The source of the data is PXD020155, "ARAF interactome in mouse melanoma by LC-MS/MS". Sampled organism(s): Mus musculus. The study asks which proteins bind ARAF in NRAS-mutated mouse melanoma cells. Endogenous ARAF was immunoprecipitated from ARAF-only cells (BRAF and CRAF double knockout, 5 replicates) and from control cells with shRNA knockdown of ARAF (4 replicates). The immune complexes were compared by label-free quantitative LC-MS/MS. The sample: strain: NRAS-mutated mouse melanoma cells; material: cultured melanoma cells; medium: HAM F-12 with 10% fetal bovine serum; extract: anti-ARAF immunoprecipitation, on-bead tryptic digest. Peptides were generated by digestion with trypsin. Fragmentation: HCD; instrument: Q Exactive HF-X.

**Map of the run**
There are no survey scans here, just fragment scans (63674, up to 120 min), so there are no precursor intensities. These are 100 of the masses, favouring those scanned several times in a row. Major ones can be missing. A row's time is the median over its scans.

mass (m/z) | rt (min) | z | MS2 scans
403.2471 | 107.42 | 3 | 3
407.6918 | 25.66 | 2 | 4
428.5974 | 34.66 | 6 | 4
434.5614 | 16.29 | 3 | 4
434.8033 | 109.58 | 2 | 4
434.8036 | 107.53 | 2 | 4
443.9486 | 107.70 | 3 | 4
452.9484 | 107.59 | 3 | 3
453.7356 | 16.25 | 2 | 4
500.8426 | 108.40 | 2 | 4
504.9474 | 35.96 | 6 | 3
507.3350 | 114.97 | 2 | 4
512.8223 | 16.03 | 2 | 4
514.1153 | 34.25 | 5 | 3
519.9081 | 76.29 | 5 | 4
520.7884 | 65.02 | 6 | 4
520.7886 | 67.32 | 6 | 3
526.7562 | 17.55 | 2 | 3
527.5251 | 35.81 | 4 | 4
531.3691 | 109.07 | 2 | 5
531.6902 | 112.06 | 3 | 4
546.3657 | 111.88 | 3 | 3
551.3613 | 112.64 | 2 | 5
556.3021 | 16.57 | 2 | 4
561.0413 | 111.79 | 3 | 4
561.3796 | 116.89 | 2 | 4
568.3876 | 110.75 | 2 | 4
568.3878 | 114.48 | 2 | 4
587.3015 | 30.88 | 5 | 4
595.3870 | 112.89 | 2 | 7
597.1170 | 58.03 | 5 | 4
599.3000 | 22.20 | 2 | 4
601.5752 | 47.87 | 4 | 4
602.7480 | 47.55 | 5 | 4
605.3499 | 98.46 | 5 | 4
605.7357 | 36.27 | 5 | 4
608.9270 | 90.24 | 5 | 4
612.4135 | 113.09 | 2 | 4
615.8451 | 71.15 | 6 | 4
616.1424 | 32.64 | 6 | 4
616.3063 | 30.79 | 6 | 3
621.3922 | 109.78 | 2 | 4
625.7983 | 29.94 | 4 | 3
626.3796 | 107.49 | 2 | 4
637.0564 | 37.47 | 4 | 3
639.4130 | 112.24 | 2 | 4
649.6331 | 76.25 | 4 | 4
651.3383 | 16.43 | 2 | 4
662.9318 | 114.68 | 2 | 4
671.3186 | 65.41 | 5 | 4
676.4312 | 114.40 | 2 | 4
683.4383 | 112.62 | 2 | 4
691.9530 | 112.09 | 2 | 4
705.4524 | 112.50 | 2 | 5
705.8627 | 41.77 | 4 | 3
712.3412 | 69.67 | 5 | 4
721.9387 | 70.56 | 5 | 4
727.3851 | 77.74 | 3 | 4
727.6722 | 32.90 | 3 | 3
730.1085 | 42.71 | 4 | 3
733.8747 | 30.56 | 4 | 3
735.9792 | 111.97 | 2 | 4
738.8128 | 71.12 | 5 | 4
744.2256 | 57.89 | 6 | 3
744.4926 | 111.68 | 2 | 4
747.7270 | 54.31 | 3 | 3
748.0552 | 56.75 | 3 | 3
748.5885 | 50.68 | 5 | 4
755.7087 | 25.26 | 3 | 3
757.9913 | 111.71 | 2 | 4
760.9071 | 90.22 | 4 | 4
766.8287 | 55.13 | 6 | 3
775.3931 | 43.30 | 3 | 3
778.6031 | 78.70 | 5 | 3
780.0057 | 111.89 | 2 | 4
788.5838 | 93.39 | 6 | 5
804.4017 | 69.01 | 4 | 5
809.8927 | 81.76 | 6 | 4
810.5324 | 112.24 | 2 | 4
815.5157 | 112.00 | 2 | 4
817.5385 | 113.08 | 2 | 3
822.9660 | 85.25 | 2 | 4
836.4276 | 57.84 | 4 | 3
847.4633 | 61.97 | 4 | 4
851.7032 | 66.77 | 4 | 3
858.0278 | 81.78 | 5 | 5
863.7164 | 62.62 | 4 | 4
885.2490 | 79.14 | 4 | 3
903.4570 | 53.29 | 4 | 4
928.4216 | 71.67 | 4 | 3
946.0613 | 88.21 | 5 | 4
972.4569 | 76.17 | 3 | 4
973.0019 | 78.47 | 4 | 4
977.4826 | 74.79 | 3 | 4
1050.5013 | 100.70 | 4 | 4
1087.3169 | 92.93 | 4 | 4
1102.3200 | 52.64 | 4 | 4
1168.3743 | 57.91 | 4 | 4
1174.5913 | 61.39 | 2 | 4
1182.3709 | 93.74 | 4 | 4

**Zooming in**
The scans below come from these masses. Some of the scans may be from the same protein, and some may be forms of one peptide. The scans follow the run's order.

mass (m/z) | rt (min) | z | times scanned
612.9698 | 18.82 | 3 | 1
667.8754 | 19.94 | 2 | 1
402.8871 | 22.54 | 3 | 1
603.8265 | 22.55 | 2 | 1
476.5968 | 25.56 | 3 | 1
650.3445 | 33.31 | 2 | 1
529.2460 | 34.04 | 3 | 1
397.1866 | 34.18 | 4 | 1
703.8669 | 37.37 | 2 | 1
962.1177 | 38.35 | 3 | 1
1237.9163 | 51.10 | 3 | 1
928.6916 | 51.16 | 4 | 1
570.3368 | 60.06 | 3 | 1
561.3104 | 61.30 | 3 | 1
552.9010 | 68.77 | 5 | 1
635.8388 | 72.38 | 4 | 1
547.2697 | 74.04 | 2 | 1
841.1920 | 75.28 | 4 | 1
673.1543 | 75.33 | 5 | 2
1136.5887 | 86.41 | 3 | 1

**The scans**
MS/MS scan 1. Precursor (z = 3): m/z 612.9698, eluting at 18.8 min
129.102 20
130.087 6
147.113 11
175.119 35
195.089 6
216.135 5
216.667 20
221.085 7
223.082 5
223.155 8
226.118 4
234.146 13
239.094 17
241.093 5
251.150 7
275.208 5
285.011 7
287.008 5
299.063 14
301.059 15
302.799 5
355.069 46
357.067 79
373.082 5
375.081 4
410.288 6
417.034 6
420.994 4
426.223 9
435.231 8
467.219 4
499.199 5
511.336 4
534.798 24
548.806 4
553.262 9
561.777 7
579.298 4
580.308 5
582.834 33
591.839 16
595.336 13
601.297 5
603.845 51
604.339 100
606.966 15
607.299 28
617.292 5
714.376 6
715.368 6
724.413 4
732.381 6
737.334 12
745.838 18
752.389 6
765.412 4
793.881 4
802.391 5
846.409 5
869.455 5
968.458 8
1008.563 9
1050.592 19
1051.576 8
Sequence: QGGRGPGAASEHQQEISK (0.90)
Protein: Serine/threonine-protein kinase MRCK beta (Cdc42bpb, Q7TT50)
Peak annotations: 129.102 is y1-18 | 130.087 is y1-17 | 147.113 is y1 | 216.135 is y2-18 | 226.118 is int. PGA | 234.146 is y2 | 426.223 is y7-18(2+) | 435.231 is y7(2+) | 553.262 is b12(2+) | 604.339 is y5 | 606.966 is p-18(3+) | 607.299 is p-17(3+) | 617.292 is b13(2+) | 714.376 is y6-18 | 715.368 is y6-17 | 732.381 is y6 | 737.334 is b15-17(2+) | 745.838 is b15(2+) | 752.389 is b9 | 793.881 is b16-17(2+) | 802.391 is b16(2+) | 846.409 is y17-17(2+) | 869.455 is y7 | 968.458 is b11

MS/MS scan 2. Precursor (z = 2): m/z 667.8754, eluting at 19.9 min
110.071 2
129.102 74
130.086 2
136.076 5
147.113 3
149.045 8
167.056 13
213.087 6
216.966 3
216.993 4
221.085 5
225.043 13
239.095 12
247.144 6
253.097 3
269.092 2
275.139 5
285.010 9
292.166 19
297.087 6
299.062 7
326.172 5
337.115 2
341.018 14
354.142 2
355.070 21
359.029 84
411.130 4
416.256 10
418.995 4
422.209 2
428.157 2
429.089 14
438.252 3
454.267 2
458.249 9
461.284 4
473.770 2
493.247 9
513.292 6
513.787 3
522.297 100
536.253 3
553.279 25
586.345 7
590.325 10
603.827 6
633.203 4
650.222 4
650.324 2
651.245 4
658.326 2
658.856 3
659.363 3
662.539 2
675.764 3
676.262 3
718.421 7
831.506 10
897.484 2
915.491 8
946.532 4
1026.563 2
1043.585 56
Sequence: YKPDLKEASRK (0.99)
Protein: Protein SON (Son, Q9QX47)
Peak annotations: 129.102 is y1-18 | 130.086 is y1-17 | 136.076 is imm. Y | 147.113 is y1 | 275.139 is b2-17 | 292.166 is b2 | 326.172 is int. PDL | 416.256 is y7(2+) | 454.267 is int. KPDL | 461.284 is y4 | 473.770 is y8(2+) | 513.292 is y9-18(2+) | 513.787 is y9-17(2+) | 522.297 is y9(2+) | 586.345 is y10(2+) | 590.325 is y5 | 659.363 is p-17(2+) | 718.421 is y6 | 831.506 is y7 | 946.532 is y8 | 1026.563 is y9-17 | 1043.585 is y9

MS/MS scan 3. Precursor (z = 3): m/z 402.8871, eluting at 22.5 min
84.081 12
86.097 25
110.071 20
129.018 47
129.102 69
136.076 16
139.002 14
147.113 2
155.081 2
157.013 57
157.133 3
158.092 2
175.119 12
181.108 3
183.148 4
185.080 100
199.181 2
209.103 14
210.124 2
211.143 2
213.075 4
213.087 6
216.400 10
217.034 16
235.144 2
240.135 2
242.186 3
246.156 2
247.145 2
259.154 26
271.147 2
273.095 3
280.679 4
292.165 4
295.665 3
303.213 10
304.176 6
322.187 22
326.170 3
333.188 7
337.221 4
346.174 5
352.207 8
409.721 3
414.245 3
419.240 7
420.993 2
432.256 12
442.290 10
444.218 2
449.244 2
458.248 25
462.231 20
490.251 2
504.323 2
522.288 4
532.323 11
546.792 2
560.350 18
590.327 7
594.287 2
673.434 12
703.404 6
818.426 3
Compared with scan 2, the neutral mass is about 128.10 Da lighter. The peaks in common include that scan's b2. Shifted by that mass, divided by the ion's charge: that scan's y4 to 333.188 (y3 here), y5 to 462.231 (y4 here), y6 to 590.327 (y5 here), y7 to 703.404 (y6 here), y7(2+) to 352.207 (y6(2+) here).
Sequence: YKPDLKEASR (0.99)
Protein: Protein SON (Son, Q9QX47)
Peak annotations: 84.081 is imm. K-17 | 86.097 is imm. L/I | 136.076 is imm. Y | 158.092 is y1-17 | 175.119 is y1 | 292.165 is b2 | 295.665 is y5(2+) | 326.170 is int. PDL | 333.188 is y3 | 352.207 is y6(2+) | 409.721 is y7(2+) | 444.218 is y4-18 | 449.244 is y8-18(2+) | 458.248 is y8(2+) | 462.231 is y4 | 522.288 is y9(2+) | 590.327 is y5 | 703.404 is y6 | 818.426 is y7

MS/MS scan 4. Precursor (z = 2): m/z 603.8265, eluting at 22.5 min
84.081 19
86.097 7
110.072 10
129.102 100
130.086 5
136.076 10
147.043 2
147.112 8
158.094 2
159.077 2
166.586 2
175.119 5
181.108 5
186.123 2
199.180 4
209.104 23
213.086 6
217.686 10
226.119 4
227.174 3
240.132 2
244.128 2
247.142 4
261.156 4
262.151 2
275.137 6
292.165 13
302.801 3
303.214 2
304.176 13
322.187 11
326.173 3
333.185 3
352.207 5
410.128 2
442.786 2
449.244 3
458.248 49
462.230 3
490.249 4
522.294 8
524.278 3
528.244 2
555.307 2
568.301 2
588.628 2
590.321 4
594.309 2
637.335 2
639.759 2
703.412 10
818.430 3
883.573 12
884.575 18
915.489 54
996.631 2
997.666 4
The same neutral mass as scan 3, at another charge and at about the same time. The peaks in common include that scan's y3, y4, y5, y6, y6(2+), y7, y8(2+) and y9(2+).
Sequence: YKPDLKEASR (0.99)
Protein: Protein SON (Son, Q9QX47)
Peak annotations: 84.081 is imm. K-17 | 86.097 is imm. L/I | 136.076 is imm. Y | 158.094 is y1-17 | 175.119 is y1 | 262.151 is y2 | 275.137 is b2-17 | 292.165 is b2 | 326.173 is int. PDL | 333.185 is y3 | 352.207 is y6(2+) | 449.244 is y8-18(2+) | 458.248 is y8(2+) | 462.230 is y4 | 522.294 is y9(2+) | 590.321 is y5 | 703.412 is y6 | 818.430 is y7 | 915.489 is y8

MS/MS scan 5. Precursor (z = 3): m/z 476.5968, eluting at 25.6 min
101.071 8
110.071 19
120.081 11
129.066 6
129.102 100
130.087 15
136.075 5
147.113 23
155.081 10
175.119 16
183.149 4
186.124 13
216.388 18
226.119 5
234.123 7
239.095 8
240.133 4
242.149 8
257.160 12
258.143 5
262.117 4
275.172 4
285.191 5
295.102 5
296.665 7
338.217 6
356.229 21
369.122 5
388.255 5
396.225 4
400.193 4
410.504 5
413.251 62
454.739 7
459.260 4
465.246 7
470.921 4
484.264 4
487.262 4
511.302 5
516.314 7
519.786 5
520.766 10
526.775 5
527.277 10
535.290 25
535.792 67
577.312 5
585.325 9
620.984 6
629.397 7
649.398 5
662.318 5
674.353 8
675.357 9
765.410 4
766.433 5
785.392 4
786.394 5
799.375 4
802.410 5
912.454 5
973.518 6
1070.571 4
Sequence: KNFASNHIQLQK (0.99)
Protein: Cytoplasmic polyadenylation element-binding protein 4 (Cpeb4, Q7TN98)
Peak annotations: 101.071 is imm. Q | 110.071 is imm. H | 120.081 is imm. F | 129.102 is y1-18 | 130.087 is y1-17 | 147.113 is y1 | 226.119 is b2-17 | 257.160 is y2-18 | 258.143 is y2-17 | 275.172 is y2 | 388.255 is y3 | 400.193 is b7(2+) | 470.921 is p-17(3+) | 484.264 is y8(2+) | 516.314 is y4 | 519.786 is y9(2+) | 520.766 is b9(2+) | 577.312 is b10(2+) | 629.397 is y5 | 662.318 is b6 | 799.375 is b7 | 912.454 is b8

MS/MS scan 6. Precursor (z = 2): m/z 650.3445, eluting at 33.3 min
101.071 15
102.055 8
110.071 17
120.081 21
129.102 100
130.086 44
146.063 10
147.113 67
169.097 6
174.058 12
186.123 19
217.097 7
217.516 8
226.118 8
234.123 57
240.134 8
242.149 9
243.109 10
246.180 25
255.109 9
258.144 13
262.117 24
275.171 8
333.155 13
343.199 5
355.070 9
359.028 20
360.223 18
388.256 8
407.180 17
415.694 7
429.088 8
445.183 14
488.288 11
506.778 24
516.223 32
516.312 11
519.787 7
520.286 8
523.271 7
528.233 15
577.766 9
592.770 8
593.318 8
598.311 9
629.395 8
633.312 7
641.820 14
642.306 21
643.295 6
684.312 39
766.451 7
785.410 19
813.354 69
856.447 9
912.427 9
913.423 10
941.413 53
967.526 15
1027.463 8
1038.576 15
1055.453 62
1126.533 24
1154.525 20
Against scan 5, the neutral mass is about 128.09 Da lighter. Shared peaks include that scan's y1, y2, y3, y4, y5 and y9(2+).
Sequence: NFASNHIQLQK (0.99)
Protein: Cytoplasmic polyadenylation element-binding protein 4 (Cpeb4, Q7TN98)
Peak annotations: 101.071 is imm. Q | 110.071 is imm. H | 120.081 is imm. F | 129.102 is y1-18 | 130.086 is y1-17 | 147.113 is y1 | 234.123 is a2 | 258.144 is y2-17 | 262.117 is b2 | 275.171 is y2 | 333.155 is b3 | 388.256 is y3 | 516.223 is b5-18 | 516.312 is y4 | 519.787 is y9(2+) | 520.286 is y9(2+) M+1 | 593.318 is y10(2+) | 629.395 is y5 | 641.820 is p-17(2+) | 766.451 is y6 | 912.427 is b8 | 913.423 is b8 M+1 | 967.526 is y8 | 1038.576 is y9

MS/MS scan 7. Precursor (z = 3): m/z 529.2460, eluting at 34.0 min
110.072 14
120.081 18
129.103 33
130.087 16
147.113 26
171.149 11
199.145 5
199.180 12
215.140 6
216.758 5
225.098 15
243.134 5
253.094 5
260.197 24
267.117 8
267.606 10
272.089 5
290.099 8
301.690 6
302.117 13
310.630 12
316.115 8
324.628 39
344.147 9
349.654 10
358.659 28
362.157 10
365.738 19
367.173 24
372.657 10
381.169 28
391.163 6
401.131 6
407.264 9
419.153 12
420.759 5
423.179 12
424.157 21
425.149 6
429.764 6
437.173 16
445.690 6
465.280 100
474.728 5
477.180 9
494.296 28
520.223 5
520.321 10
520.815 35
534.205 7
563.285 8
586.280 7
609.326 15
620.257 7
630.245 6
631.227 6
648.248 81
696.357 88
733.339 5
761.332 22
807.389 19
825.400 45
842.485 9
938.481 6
Sequence: SHHDGNLESDSFLK (0.99)
Protein: Protein SON (Son, Q9QX47)
Peak annotations: 110.072 is imm. H | 120.081 is imm. F | 129.103 is y1-18 | 130.087 is y1-17 | 147.113 is y1 | 215.140 is int. LE-28 | 225.098 is b2 | 243.134 is int. LE | 253.094 is int. HD | 260.197 is y2 | 267.606 is b5(2+) | 272.089 is int. SDS-18 | 290.099 is int. SDS | 316.115 is b6-17(2+) | 324.628 is b6(2+) | 344.147 is b3-18 | 362.157 is b3 | 372.657 is b7-17(2+) | 381.169 is b7(2+) | 407.264 is y3 | 424.157 is int. HDGN | 437.173 is b8-17(2+) | 445.690 is b8(2+) | 477.180 is b4 | 494.296 is y4 | 534.205 is b5 | 609.326 is y5 | 620.257 is a6 | 631.227 is b6-17 | 648.248 is b6 | 696.357 is y6 | 733.339 is a7 | 761.332 is b7 | 807.389 is y7-18 | 825.400 is y7 | 938.481 is y8

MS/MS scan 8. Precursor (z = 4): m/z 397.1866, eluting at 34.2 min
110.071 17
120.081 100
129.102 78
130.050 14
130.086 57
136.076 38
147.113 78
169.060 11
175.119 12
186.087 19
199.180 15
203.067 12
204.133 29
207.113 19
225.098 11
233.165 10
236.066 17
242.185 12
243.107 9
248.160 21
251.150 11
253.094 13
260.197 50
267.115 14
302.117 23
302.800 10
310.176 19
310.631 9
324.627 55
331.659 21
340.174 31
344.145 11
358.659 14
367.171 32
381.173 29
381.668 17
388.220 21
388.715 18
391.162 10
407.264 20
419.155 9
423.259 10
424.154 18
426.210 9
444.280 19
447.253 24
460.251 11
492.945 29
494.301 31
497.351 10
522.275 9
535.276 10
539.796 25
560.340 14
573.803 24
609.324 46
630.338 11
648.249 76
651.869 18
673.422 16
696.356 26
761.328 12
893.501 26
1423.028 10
Same neutral mass as scan 7, in a different charge state and at about the same time. Shared peaks include scan 7's b7, b7(2+), y1, y2, y3, y4, y5 and y6.
Sequence: SHHDGNLESDSFLK (0.99)
Protein: Protein SON (Son, Q9QX47)
Peak annotations: 110.071 is imm. H | 120.081 is imm. F | 129.102 is y1-18 | 130.086 is y1-17 | 147.113 is y1 | 203.067 is int. SD | 204.133 is y3(2+) | 225.098 is b2 | 242.185 is y2-18 | 253.094 is int. HD | 260.197 is y2 | 324.627 is b6(2+) | 340.174 is y6-17(2+) | 344.145 is b3-18 | 381.173 is b7(2+) | 407.264 is y3 | 424.154 is int. HDGN | 494.301 is y4 | 609.324 is y5 | 648.249 is b6 | 696.356 is y6 | 761.328 is b7

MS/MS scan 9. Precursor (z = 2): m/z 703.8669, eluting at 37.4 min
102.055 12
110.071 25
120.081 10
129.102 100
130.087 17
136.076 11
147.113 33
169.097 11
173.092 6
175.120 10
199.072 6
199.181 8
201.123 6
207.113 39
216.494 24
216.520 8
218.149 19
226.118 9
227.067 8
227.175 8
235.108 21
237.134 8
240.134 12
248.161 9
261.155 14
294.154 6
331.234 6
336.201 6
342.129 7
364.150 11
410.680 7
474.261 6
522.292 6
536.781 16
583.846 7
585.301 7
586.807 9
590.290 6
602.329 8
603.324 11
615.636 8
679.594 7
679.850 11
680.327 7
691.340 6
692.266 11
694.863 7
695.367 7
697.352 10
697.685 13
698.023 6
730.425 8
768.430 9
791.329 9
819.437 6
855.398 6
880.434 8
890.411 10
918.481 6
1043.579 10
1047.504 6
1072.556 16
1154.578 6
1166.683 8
Sequence: SFEAELKQNVNK (0.99)
Protein: Dystonin (Dst, Q91ZU6)
Peak annotations: 102.055 is imm. E | 120.081 is imm. F | 129.102 is y1-18 | 130.087 is y1-17 | 147.113 is y1 | 207.113 is a2 | 235.108 is b2 | 261.155 is y2 | 364.150 is b3 | 474.261 is y4 | 522.292 is y9(2+) | 585.301 is y5-17 | 586.807 is y10(2+) | 602.329 is y5 | 694.863 is p-18(2+) | 695.367 is p-17(2+) | 730.425 is y6 | 1043.579 is y9 | 1047.504 is b9

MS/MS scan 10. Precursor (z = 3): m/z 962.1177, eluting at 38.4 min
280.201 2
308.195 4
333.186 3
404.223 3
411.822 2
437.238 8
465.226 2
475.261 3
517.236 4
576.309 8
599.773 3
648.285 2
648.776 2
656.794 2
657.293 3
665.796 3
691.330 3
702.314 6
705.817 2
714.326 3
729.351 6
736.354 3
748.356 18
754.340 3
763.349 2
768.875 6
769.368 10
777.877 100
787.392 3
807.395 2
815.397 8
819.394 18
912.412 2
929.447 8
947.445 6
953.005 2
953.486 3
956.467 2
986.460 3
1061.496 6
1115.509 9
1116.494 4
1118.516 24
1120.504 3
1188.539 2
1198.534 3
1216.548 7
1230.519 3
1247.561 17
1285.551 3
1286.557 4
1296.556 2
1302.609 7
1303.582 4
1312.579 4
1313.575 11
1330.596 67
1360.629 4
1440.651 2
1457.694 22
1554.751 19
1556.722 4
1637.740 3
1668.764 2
Sequence: SGRSEGQLNGETNPPIEGNQAGDTAASAR (0.99)
Protein: Protein SON (Son, Q9QX47)
Peak annotations: 308.195 is int. PPI | 333.186 is y3 | 404.223 is y4 | 437.238 is int. PPIE | 465.226 is b9(2+) | 475.261 is y5 | 517.236 is b5 | 576.309 is y6 | 599.773 is b12-18(2+) | 656.794 is b13-18(2+) | 657.293 is b13-17(2+) | 665.796 is b13(2+) | 691.330 is y7 | 702.314 is b7 | 705.817 is b14-17(2+) | 714.326 is b14(2+) | 729.351 is y15(2+) | 748.356 is y8 | 754.340 is b15-17(2+) | 768.875 is y16-18(2+) | 769.368 is y16-17(2+) | 777.877 is y16(2+) | 815.397 is b8 | 819.394 is y9 | 912.412 is b18(2+) | 929.447 is b9 | 947.445 is y10 | 986.460 is b10 | 1061.496 is y11 | 1115.509 is b11 | 1118.516 is y12 | 1198.534 is b12-18 | 1216.548 is b12 | 1230.519 is y13-17 | 1247.561 is y13 | 1312.579 is b13-18 | 1313.575 is b13-17 | 1330.596 is b13 | 1360.629 is y14 | 1440.651 is y15-17 | 1457.694 is y15 | 1554.751 is y16 | 1668.764 is y17

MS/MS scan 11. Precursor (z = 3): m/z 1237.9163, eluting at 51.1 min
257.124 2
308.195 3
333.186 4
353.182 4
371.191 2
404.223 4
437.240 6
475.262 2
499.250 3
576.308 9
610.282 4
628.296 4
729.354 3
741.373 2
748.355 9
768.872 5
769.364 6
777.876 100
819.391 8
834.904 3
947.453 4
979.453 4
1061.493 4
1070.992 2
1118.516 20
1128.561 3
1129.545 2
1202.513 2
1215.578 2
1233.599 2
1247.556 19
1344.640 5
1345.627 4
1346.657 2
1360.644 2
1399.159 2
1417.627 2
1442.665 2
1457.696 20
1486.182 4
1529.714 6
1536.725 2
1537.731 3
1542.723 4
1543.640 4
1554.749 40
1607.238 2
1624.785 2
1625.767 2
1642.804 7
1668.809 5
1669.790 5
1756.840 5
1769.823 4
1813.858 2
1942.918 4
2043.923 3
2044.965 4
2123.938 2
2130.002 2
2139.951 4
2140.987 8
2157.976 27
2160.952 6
Compared with scan 10, this peptide measures about 827.40 Da heavier. Shared peaks include scan 10's y11, y12, y13, y14, y15, y15(2+), y16 and y16(2+). Shifted by that mass: that scan's b5 to 1344.640 (b12 here), b7 to 1529.714 (b14 here), b8 to 1642.804 (b15 here), b9 to 1756.840 (b16 here), b10 to 1813.858 (b17 here).
Sequence: EIQQELSSGRSEGQLNGETNPPIEGNQAGDTAASAR (0.99)
Protein: Protein SON (Son, Q9QX47)
Peak annotations: 257.124 is int. QQ | 308.195 is int. PPI | 333.186 is y3 | 353.182 is b3-18 | 371.191 is b3 | 404.223 is y4 | 437.240 is int. PPIE | 475.262 is y5 | 499.250 is b4 | 576.308 is y6 | 610.282 is b5-18 | 628.296 is b5 | 729.354 is y15(2+) | 741.373 is b6 | 748.355 is y8 | 768.872 is y16-18(2+) | 769.364 is y16-17(2+) | 777.876 is y16(2+) | 819.391 is y9 | 834.904 is y17(2+) | 947.453 is y10 | 1061.493 is y11 | 1070.992 is b20-17(2+) | 1118.516 is y12 | 1128.561 is b10 | 1215.578 is b11 | 1247.556 is y13 | 1344.640 is b12 | 1360.644 is y14 | 1399.159 is y28(2+) | 1442.665 is y29(2+) | 1457.696 is y15 | 1486.182 is y30(2+) | 1529.714 is b14 | 1536.725 is y16-18 | 1537.731 is y16-17 | 1542.723 is y31(2+) | 1554.749 is y16 | 1607.238 is y32(2+) | 1624.785 is b15-18 | 1625.767 is b15-17 | 1642.804 is b15 | 1668.809 is y17 | 1756.840 is b16 | 1769.823 is y18 | 1813.858 is b17 | 1942.918 is b18 | 2043.923 is b19 | 2130.002 is a20 | 2139.951 is b20-18 | 2140.987 is b20-17 | 2157.976 is b20

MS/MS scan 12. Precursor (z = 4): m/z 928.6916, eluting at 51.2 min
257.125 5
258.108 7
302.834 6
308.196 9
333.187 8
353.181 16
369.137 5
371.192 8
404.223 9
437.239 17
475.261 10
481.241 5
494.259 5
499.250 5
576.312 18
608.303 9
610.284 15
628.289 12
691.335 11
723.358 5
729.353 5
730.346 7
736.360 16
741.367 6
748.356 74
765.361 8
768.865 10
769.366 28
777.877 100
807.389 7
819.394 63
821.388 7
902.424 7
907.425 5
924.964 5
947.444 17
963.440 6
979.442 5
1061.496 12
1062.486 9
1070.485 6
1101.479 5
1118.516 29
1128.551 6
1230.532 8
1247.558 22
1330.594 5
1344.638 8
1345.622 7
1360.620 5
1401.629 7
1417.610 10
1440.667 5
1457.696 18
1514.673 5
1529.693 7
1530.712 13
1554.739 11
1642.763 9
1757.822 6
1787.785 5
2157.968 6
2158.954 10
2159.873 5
The same neutral mass as scan 11, at another charge and at about the same time. The peaks in common include scan 11's y10, y11, y12, y13, y15, y15(2+), y16 and y16(2+).
Sequence: EIQQELSSGRSEGQLNGETNPPIEGNQAGDTAASAR (0.99)
Protein: Protein SON (Son, Q9QX47)
Peak annotations: 257.125 is int. QQ | 258.108 is int. QE | 308.196 is int. PPI | 333.187 is y3 | 353.181 is b3-18 | 371.192 is b3 | 404.223 is y4 | 437.239 is int. PPIE | 475.261 is y5 | 481.241 is b4-18 | 494.259 is int. PPIEG | 499.250 is b4 | 576.312 is y6 | 608.303 is b11(2+) | 610.284 is b5-18 | 628.289 is b5 | 691.335 is y7 | 723.358 is b6-18 | 729.353 is y15(2+) | 730.346 is y8-18 | 741.367 is b6 | 748.356 is y8 | 765.361 is b14(2+) | 768.865 is y16-18(2+) | 769.366 is y16-17(2+) | 777.877 is y16(2+) | 819.394 is y9 | 907.425 is b17(2+) | 947.444 is y10 | 963.440 is b18-17(2+) | 1061.496 is y11 | 1070.485 is b20-18(2+) | 1101.479 is y12-17 | 1118.516 is y12 | 1128.551 is b10 | 1230.532 is y13-17 | 1247.558 is y13 | 1344.638 is b12 | 1440.667 is y15-17 | 1457.696 is y15 | 1554.739 is y16

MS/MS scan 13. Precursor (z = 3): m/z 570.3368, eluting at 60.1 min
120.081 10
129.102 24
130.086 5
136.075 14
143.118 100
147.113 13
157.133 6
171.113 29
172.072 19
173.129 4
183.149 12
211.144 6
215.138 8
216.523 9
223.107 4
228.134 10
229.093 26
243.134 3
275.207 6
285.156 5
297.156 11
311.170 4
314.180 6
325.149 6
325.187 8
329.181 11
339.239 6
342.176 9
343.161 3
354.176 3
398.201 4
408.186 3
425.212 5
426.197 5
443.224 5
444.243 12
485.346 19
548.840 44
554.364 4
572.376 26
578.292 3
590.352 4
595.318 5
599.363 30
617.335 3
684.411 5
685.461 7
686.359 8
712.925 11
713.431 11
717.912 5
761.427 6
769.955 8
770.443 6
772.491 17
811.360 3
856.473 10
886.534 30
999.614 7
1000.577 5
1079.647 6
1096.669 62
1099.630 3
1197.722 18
Sequence: GLNGGITPLNSISPLKK (0.99)
Protein: Cytoplasmic polyadenylation element-binding protein 4 (Cpeb4, Q7TN98)
Peak annotations: 129.102 is y1-18 | 130.086 is y1-17 | 143.118 is a2 | 147.113 is y1 | 171.113 is b2 | 172.072 is int. NG | 183.149 is int. PL-28 | 211.144 is int. PL | 215.138 is int. IT | 228.134 is int. LN | 229.093 is int. NGG | 275.207 is y2 | 285.156 is b3 | 314.180 is a4 | 325.149 is b4-17 | 325.187 is int. PLN | 329.181 is int. GGIT | 339.239 is int. PLK | 342.176 is b4 | 485.346 is y4 | 548.840 is y10(2+) | 554.364 is y5-18 | 572.376 is y5 | 590.352 is y11-18(2+) | 595.318 is b7-18 | 599.363 is y11(2+) | 684.411 is y13(2+) | 685.461 is y6 | 712.925 is y14(2+) | 713.431 is y14(2+) M+1 | 761.427 is y15-17(2+) | 769.955 is y15(2+) | 772.491 is y7 | 886.534 is y8 | 999.614 is y9 | 1079.647 is y10-17 | 1096.669 is y10 | 1197.722 is y11

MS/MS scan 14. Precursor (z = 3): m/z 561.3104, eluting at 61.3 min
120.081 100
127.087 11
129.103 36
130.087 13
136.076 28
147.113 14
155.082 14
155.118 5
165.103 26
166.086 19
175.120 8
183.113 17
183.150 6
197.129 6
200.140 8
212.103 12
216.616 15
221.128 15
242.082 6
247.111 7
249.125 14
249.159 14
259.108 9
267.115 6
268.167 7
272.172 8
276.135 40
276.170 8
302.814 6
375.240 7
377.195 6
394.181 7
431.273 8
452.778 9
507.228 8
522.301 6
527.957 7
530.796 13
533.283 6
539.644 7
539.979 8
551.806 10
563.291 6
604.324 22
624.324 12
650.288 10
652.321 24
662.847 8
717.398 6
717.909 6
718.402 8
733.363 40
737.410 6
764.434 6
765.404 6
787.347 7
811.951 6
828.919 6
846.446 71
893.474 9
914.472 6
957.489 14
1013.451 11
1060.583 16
Sequence: VM(+15.99)FKVPGFDRVLEK selected as M+1 (0.60); other (0.40)
Protein: Acyl-coenzyme A thioesterase 13 (Acot13, Q9CQR4), if the peptide is right
Peak annotations: 120.081 is imm. F | 129.103 is y1-18 | 130.087 is y1-17 | 147.113 is y1 | 183.113 is b2-64 | 247.111 is b2 | 375.240 is int. FKV | 394.181 is b3 | 527.957 is y13(3+) | 530.796 is y9(2+) | 539.644 is p-64(3+) | 539.979 is p-64(3+) M+1 | 604.324 is b5-17 | 717.909 is y12(2+) | 718.402 is b6 | 1060.583 is y9

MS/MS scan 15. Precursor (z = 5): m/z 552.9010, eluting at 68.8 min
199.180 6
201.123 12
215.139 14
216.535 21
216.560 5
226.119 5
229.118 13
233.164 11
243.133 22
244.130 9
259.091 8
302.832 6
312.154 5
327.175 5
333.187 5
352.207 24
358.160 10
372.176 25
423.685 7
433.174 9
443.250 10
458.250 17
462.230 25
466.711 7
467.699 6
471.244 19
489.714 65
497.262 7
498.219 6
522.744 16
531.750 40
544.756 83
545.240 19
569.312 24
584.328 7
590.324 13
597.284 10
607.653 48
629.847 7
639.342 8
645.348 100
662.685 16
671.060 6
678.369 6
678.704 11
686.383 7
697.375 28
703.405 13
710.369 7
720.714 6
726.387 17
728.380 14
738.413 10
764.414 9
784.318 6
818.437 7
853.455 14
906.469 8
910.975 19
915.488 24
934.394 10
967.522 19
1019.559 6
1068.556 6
Relative to scan 3, this peptide measures about 1553.83 Da heavier. The peaks in common include that scan's y3, y4, y5, y6, y6(2+), y7 and y8(2+).
Sequence: IEEVLSGVLDTELRYKPDLKEASR (0.99)
Protein: Protein SON (Son, Q9QX47)
Peak annotations: 201.123 is int. LS | 215.139 is a2 | 226.119 is int. SGV-18 | 229.118 is int. EV | 243.133 is b2 | 244.130 is int. SGV | 259.091 is int. EE | 333.187 is y3 | 352.207 is y6(2+) | 358.160 is int. EEV | 372.176 is b3 | 443.250 is a4 | 458.250 is y8(2+) | 462.230 is y4 | 471.244 is b4 | 569.312 is y14(3+) | 584.328 is b5 | 590.324 is y5 | 607.653 is y15(3+) | 645.348 is y16(3+) | 678.369 is y17(3+) | 678.704 is y17(3+) M+1 | 686.383 is y6-17 | 697.375 is y18(3+) | 703.405 is y6 | 710.369 is b7-18 | 726.387 is y19(3+) | 728.380 is b7 | 738.413 is y12(2+) | 818.437 is y7 | 853.455 is y14(2+) | 910.975 is y15(2+) | 915.488 is y8 | 967.522 is y16(2+)

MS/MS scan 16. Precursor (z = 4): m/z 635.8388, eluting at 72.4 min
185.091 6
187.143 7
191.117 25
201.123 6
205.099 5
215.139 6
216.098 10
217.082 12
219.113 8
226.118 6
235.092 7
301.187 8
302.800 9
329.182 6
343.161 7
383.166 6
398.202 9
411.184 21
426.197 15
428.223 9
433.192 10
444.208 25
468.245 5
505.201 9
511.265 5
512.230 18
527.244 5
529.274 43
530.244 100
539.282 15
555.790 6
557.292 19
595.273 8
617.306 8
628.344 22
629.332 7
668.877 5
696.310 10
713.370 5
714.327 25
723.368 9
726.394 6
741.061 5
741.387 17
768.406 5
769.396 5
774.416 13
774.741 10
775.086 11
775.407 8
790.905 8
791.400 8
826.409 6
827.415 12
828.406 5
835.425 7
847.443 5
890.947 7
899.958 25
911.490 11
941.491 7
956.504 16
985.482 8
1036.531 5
Sequence: AFTMDILRHKDIIDELVTSGHK selected as M+1 (0.90)
Protein: Dystonin (Dst, Q91ZU6)
Peak annotations: 191.117 is a2 | 219.113 is b2 | 383.166 is int. TSGH | 428.223 is y4 | 433.192 is b4-18 | 511.265 is y5-18 | 529.274 is y5 | 557.292 is b14(3+) | 628.344 is y6 | 774.416 is y20(3+) | 835.425 is b14(2+) | 890.947 is b15-18(2+) | 899.958 is b15(2+) | 956.504 is b16(2+) | 985.482 is y9

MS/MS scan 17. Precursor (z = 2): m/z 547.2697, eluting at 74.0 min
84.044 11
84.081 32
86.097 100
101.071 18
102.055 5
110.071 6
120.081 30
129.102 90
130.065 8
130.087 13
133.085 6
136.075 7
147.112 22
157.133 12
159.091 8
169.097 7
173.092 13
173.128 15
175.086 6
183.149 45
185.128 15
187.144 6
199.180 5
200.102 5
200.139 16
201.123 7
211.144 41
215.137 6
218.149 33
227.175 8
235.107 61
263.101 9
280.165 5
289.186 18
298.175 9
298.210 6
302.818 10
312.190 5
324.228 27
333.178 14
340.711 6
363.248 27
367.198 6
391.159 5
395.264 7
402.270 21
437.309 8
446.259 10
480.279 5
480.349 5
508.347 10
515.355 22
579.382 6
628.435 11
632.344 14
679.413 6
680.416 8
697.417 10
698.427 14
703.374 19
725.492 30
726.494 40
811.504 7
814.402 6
Sequence: DFQAWLDAK (0.99)
Protein: Dystonin (Dst, Q91ZU6)
Peak annotations: 84.044 is imm. Q-17 | 84.081 is imm. K-17 | 86.097 is imm. L/I | 101.071 is imm. Q | 120.081 is imm. F | 129.102 is y1-18 | 130.087 is y1-17 | 147.112 is y1 | 159.091 is imm. W | 200.139 is y2-18 | 201.123 is y2-17 | 218.149 is y2 | 235.107 is a2 | 263.101 is b2 | 333.178 is y3 | 391.159 is b3 | 446.259 is y4 | 632.344 is y5 | 703.374 is y6 | 814.402 is y7-17
Apparently also in the isolation window: LAKPLSSLTPLILAAK [z=3] - 185.128 is b2 | 289.186 is y3 | 402.270 is y4 | 515.355 is y5 | 628.435 is y6 | 697.417 is b7 | 725.492 is y7

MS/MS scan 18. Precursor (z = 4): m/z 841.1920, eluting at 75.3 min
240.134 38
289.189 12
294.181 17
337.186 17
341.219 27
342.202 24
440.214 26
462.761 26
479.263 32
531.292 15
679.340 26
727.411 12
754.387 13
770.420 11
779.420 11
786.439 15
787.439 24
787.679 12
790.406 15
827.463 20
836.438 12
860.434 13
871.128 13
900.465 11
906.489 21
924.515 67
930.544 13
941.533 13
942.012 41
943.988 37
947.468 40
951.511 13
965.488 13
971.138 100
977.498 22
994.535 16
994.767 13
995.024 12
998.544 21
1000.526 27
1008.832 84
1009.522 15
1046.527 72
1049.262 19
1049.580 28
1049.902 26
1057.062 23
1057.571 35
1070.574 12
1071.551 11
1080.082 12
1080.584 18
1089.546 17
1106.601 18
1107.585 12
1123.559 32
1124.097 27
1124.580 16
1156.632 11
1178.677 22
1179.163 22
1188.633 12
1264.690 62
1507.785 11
Sequence: GAGRVAFSNQQSYIAAISARFVQLQHGEIDK (0.60); other (0.40)
Protein: Cytoplasmic polyadenylation element-binding protein 4 (Cpeb4, Q7TN98), if the peptide is right
Peak annotations: 860.434 is b9 | 906.489 is y16(2+) | 942.012 is y17(2+) | 998.544 is y18(2+) | 1080.082 is y19(2+) | 1080.584 is y19(2+) M+1

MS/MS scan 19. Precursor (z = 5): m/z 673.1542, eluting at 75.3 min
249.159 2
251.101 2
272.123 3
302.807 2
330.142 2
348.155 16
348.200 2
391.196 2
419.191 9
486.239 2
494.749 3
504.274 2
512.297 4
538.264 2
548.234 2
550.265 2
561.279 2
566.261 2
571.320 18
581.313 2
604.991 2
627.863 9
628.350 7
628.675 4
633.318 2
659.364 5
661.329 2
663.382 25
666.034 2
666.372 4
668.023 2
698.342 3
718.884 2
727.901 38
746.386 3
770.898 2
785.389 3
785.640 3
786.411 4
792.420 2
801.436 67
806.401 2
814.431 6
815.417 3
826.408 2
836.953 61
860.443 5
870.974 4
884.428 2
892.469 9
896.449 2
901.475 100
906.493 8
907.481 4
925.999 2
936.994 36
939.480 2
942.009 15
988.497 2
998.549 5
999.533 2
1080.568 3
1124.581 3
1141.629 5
Sequence: GAGRVAFSNQQSYIAAISARFVQLQHGEIDK (0.99)
Protein: Cytoplasmic polyadenylation element-binding protein 4 (Cpeb4, Q7TN98)
Peak annotations: 486.239 is b10-17(2+) | 494.749 is b10(2+) | 504.274 is y4 | 512.297 is b6 | 550.265 is b11-17(2+) | 561.279 is y5 | 628.350 is y17(3+) | 659.364 is b7 | 666.034 is y18(3+) | 666.372 is y18(3+) M+1 | 698.342 is y6 | 746.386 is b8 | 814.431 is y14(2+) | 826.408 is y7 | 860.443 is b9 | 870.974 is y15(2+) | 906.493 is y16(2+) | 939.480 is y8 | 942.009 is y17(2+) | 988.497 is b10 | 998.549 is y18(2+)
Apparently also in the isolation window: FAEAFEAIPRALAENSGVK [z=3] - 348.155 is b3 | 419.191 is b4 | 566.261 is b5 | 633.318 is y6 | 1141.629 is y11

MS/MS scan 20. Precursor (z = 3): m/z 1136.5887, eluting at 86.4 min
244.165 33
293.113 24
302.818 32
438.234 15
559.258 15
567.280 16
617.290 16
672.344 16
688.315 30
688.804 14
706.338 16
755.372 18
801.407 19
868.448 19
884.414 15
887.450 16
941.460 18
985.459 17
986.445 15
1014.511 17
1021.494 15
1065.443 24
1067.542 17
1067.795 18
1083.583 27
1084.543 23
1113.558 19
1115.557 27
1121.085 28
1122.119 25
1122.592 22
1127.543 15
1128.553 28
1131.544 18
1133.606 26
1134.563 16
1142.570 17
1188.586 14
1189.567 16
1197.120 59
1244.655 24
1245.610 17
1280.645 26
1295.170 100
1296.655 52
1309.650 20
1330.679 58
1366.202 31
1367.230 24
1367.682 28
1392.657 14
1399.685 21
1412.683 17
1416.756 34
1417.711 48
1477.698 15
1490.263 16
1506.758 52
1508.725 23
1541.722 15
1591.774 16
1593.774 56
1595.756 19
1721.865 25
Sequence: ILDSFTAAPVPMSTAALKSPEPVVTMSVEYQK (0.90)
Protein: Protein SON (Son, Q9QX47)
Peak annotations: 438.234 is y3 | 559.258 is int. PMSTAA | 567.280 is y4 | 801.407 is b8-18 | 884.414 is y7 | 985.459 is y8 | 1084.543 is y9 | 1188.586 is y22-17(2+) | 1197.120 is y22(2+) | 1280.645 is y11 | 1295.170 is y24(2+) | 1330.679 is b13 | 1366.202 is y26(2+) | 1392.657 is y12-17 | 1416.756 is y27(2+) | 1490.263 is y28(2+) | 1506.758 is y13 | 1593.774 is y14 | 1721.865 is y15

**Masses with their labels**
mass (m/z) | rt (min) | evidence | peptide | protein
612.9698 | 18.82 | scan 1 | QGGRGPGAASEHQQEISK | Cdc42bpb
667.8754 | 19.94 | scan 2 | YKPDLKEASRK | Son
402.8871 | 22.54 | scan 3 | YKPDLKEASR | Son
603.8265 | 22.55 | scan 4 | YKPDLKEASR | Son
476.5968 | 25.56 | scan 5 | KNFASNHIQLQK | Cpeb4
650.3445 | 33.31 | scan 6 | NFASNHIQLQK | Cpeb4
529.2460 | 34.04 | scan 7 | SHHDGNLESDSFLK | Son
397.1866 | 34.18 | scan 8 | SHHDGNLESDSFLK | Son
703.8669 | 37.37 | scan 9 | SFEAELKQNVNK | Dst
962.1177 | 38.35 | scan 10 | SGRSEGQLNGETNPPIEGNQAGDTAASAR | Son
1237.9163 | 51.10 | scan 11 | EIQQELSSGRSEGQLNGETNPPIEGNQAGDTAASAR | Son
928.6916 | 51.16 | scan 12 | EIQQELSSGRSEGQLNGETNPPIEGNQAGDTAASAR | Son
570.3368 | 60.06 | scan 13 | GLNGGITPLNSISPLKK | Cpeb4
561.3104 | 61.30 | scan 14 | VM(+15.99)FKVPGFDRVLEK selected as M+1 (uncertain) | Acot13, if the peptide is right
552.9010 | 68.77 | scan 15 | IEEVLSGVLDTELRYKPDLKEASR | Son
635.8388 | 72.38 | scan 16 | AFTMDILRHKDIIDELVTSGHK selected as M+1 | Dst
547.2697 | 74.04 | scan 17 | DFQAWLDAK | Dst
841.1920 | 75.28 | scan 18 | GAGRVAFSNQQSYIAAISARFVQLQHGEIDK (uncertain) | Cpeb4, if the peptide is right
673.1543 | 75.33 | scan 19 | GAGRVAFSNQQSYIAAISARFVQLQHGEIDK | Cpeb4
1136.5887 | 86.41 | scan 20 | ILDSFTAAPVPMSTAALKSPEPVVTMSVEYQK | Son

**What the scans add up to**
- Scans 2, 3, 4, 7, 8, 10, 11, 12, 15 and 20: 7 peptides of Protein SON (Son, Q9QX47). These scans cover residues 19-54, 65-89, 142-155 and 238-269 of its 2444 residues.
- Scans 5, 6, 13 and 19: 4 peptides of Cytoplasmic polyadenylation element-binding protein 4 (Cpeb4, Q7TN98). These scans cover residues 320-347 and 623-653 of its 729 residues. Scan 18 may belong here too.
- Scans 9, 16 and 17: 3 peptides of Dystonin (Dst, Q91ZU6). These scans cover residues 4491-4502, 4788-4796 and 5695-5716 of its 7393 residues.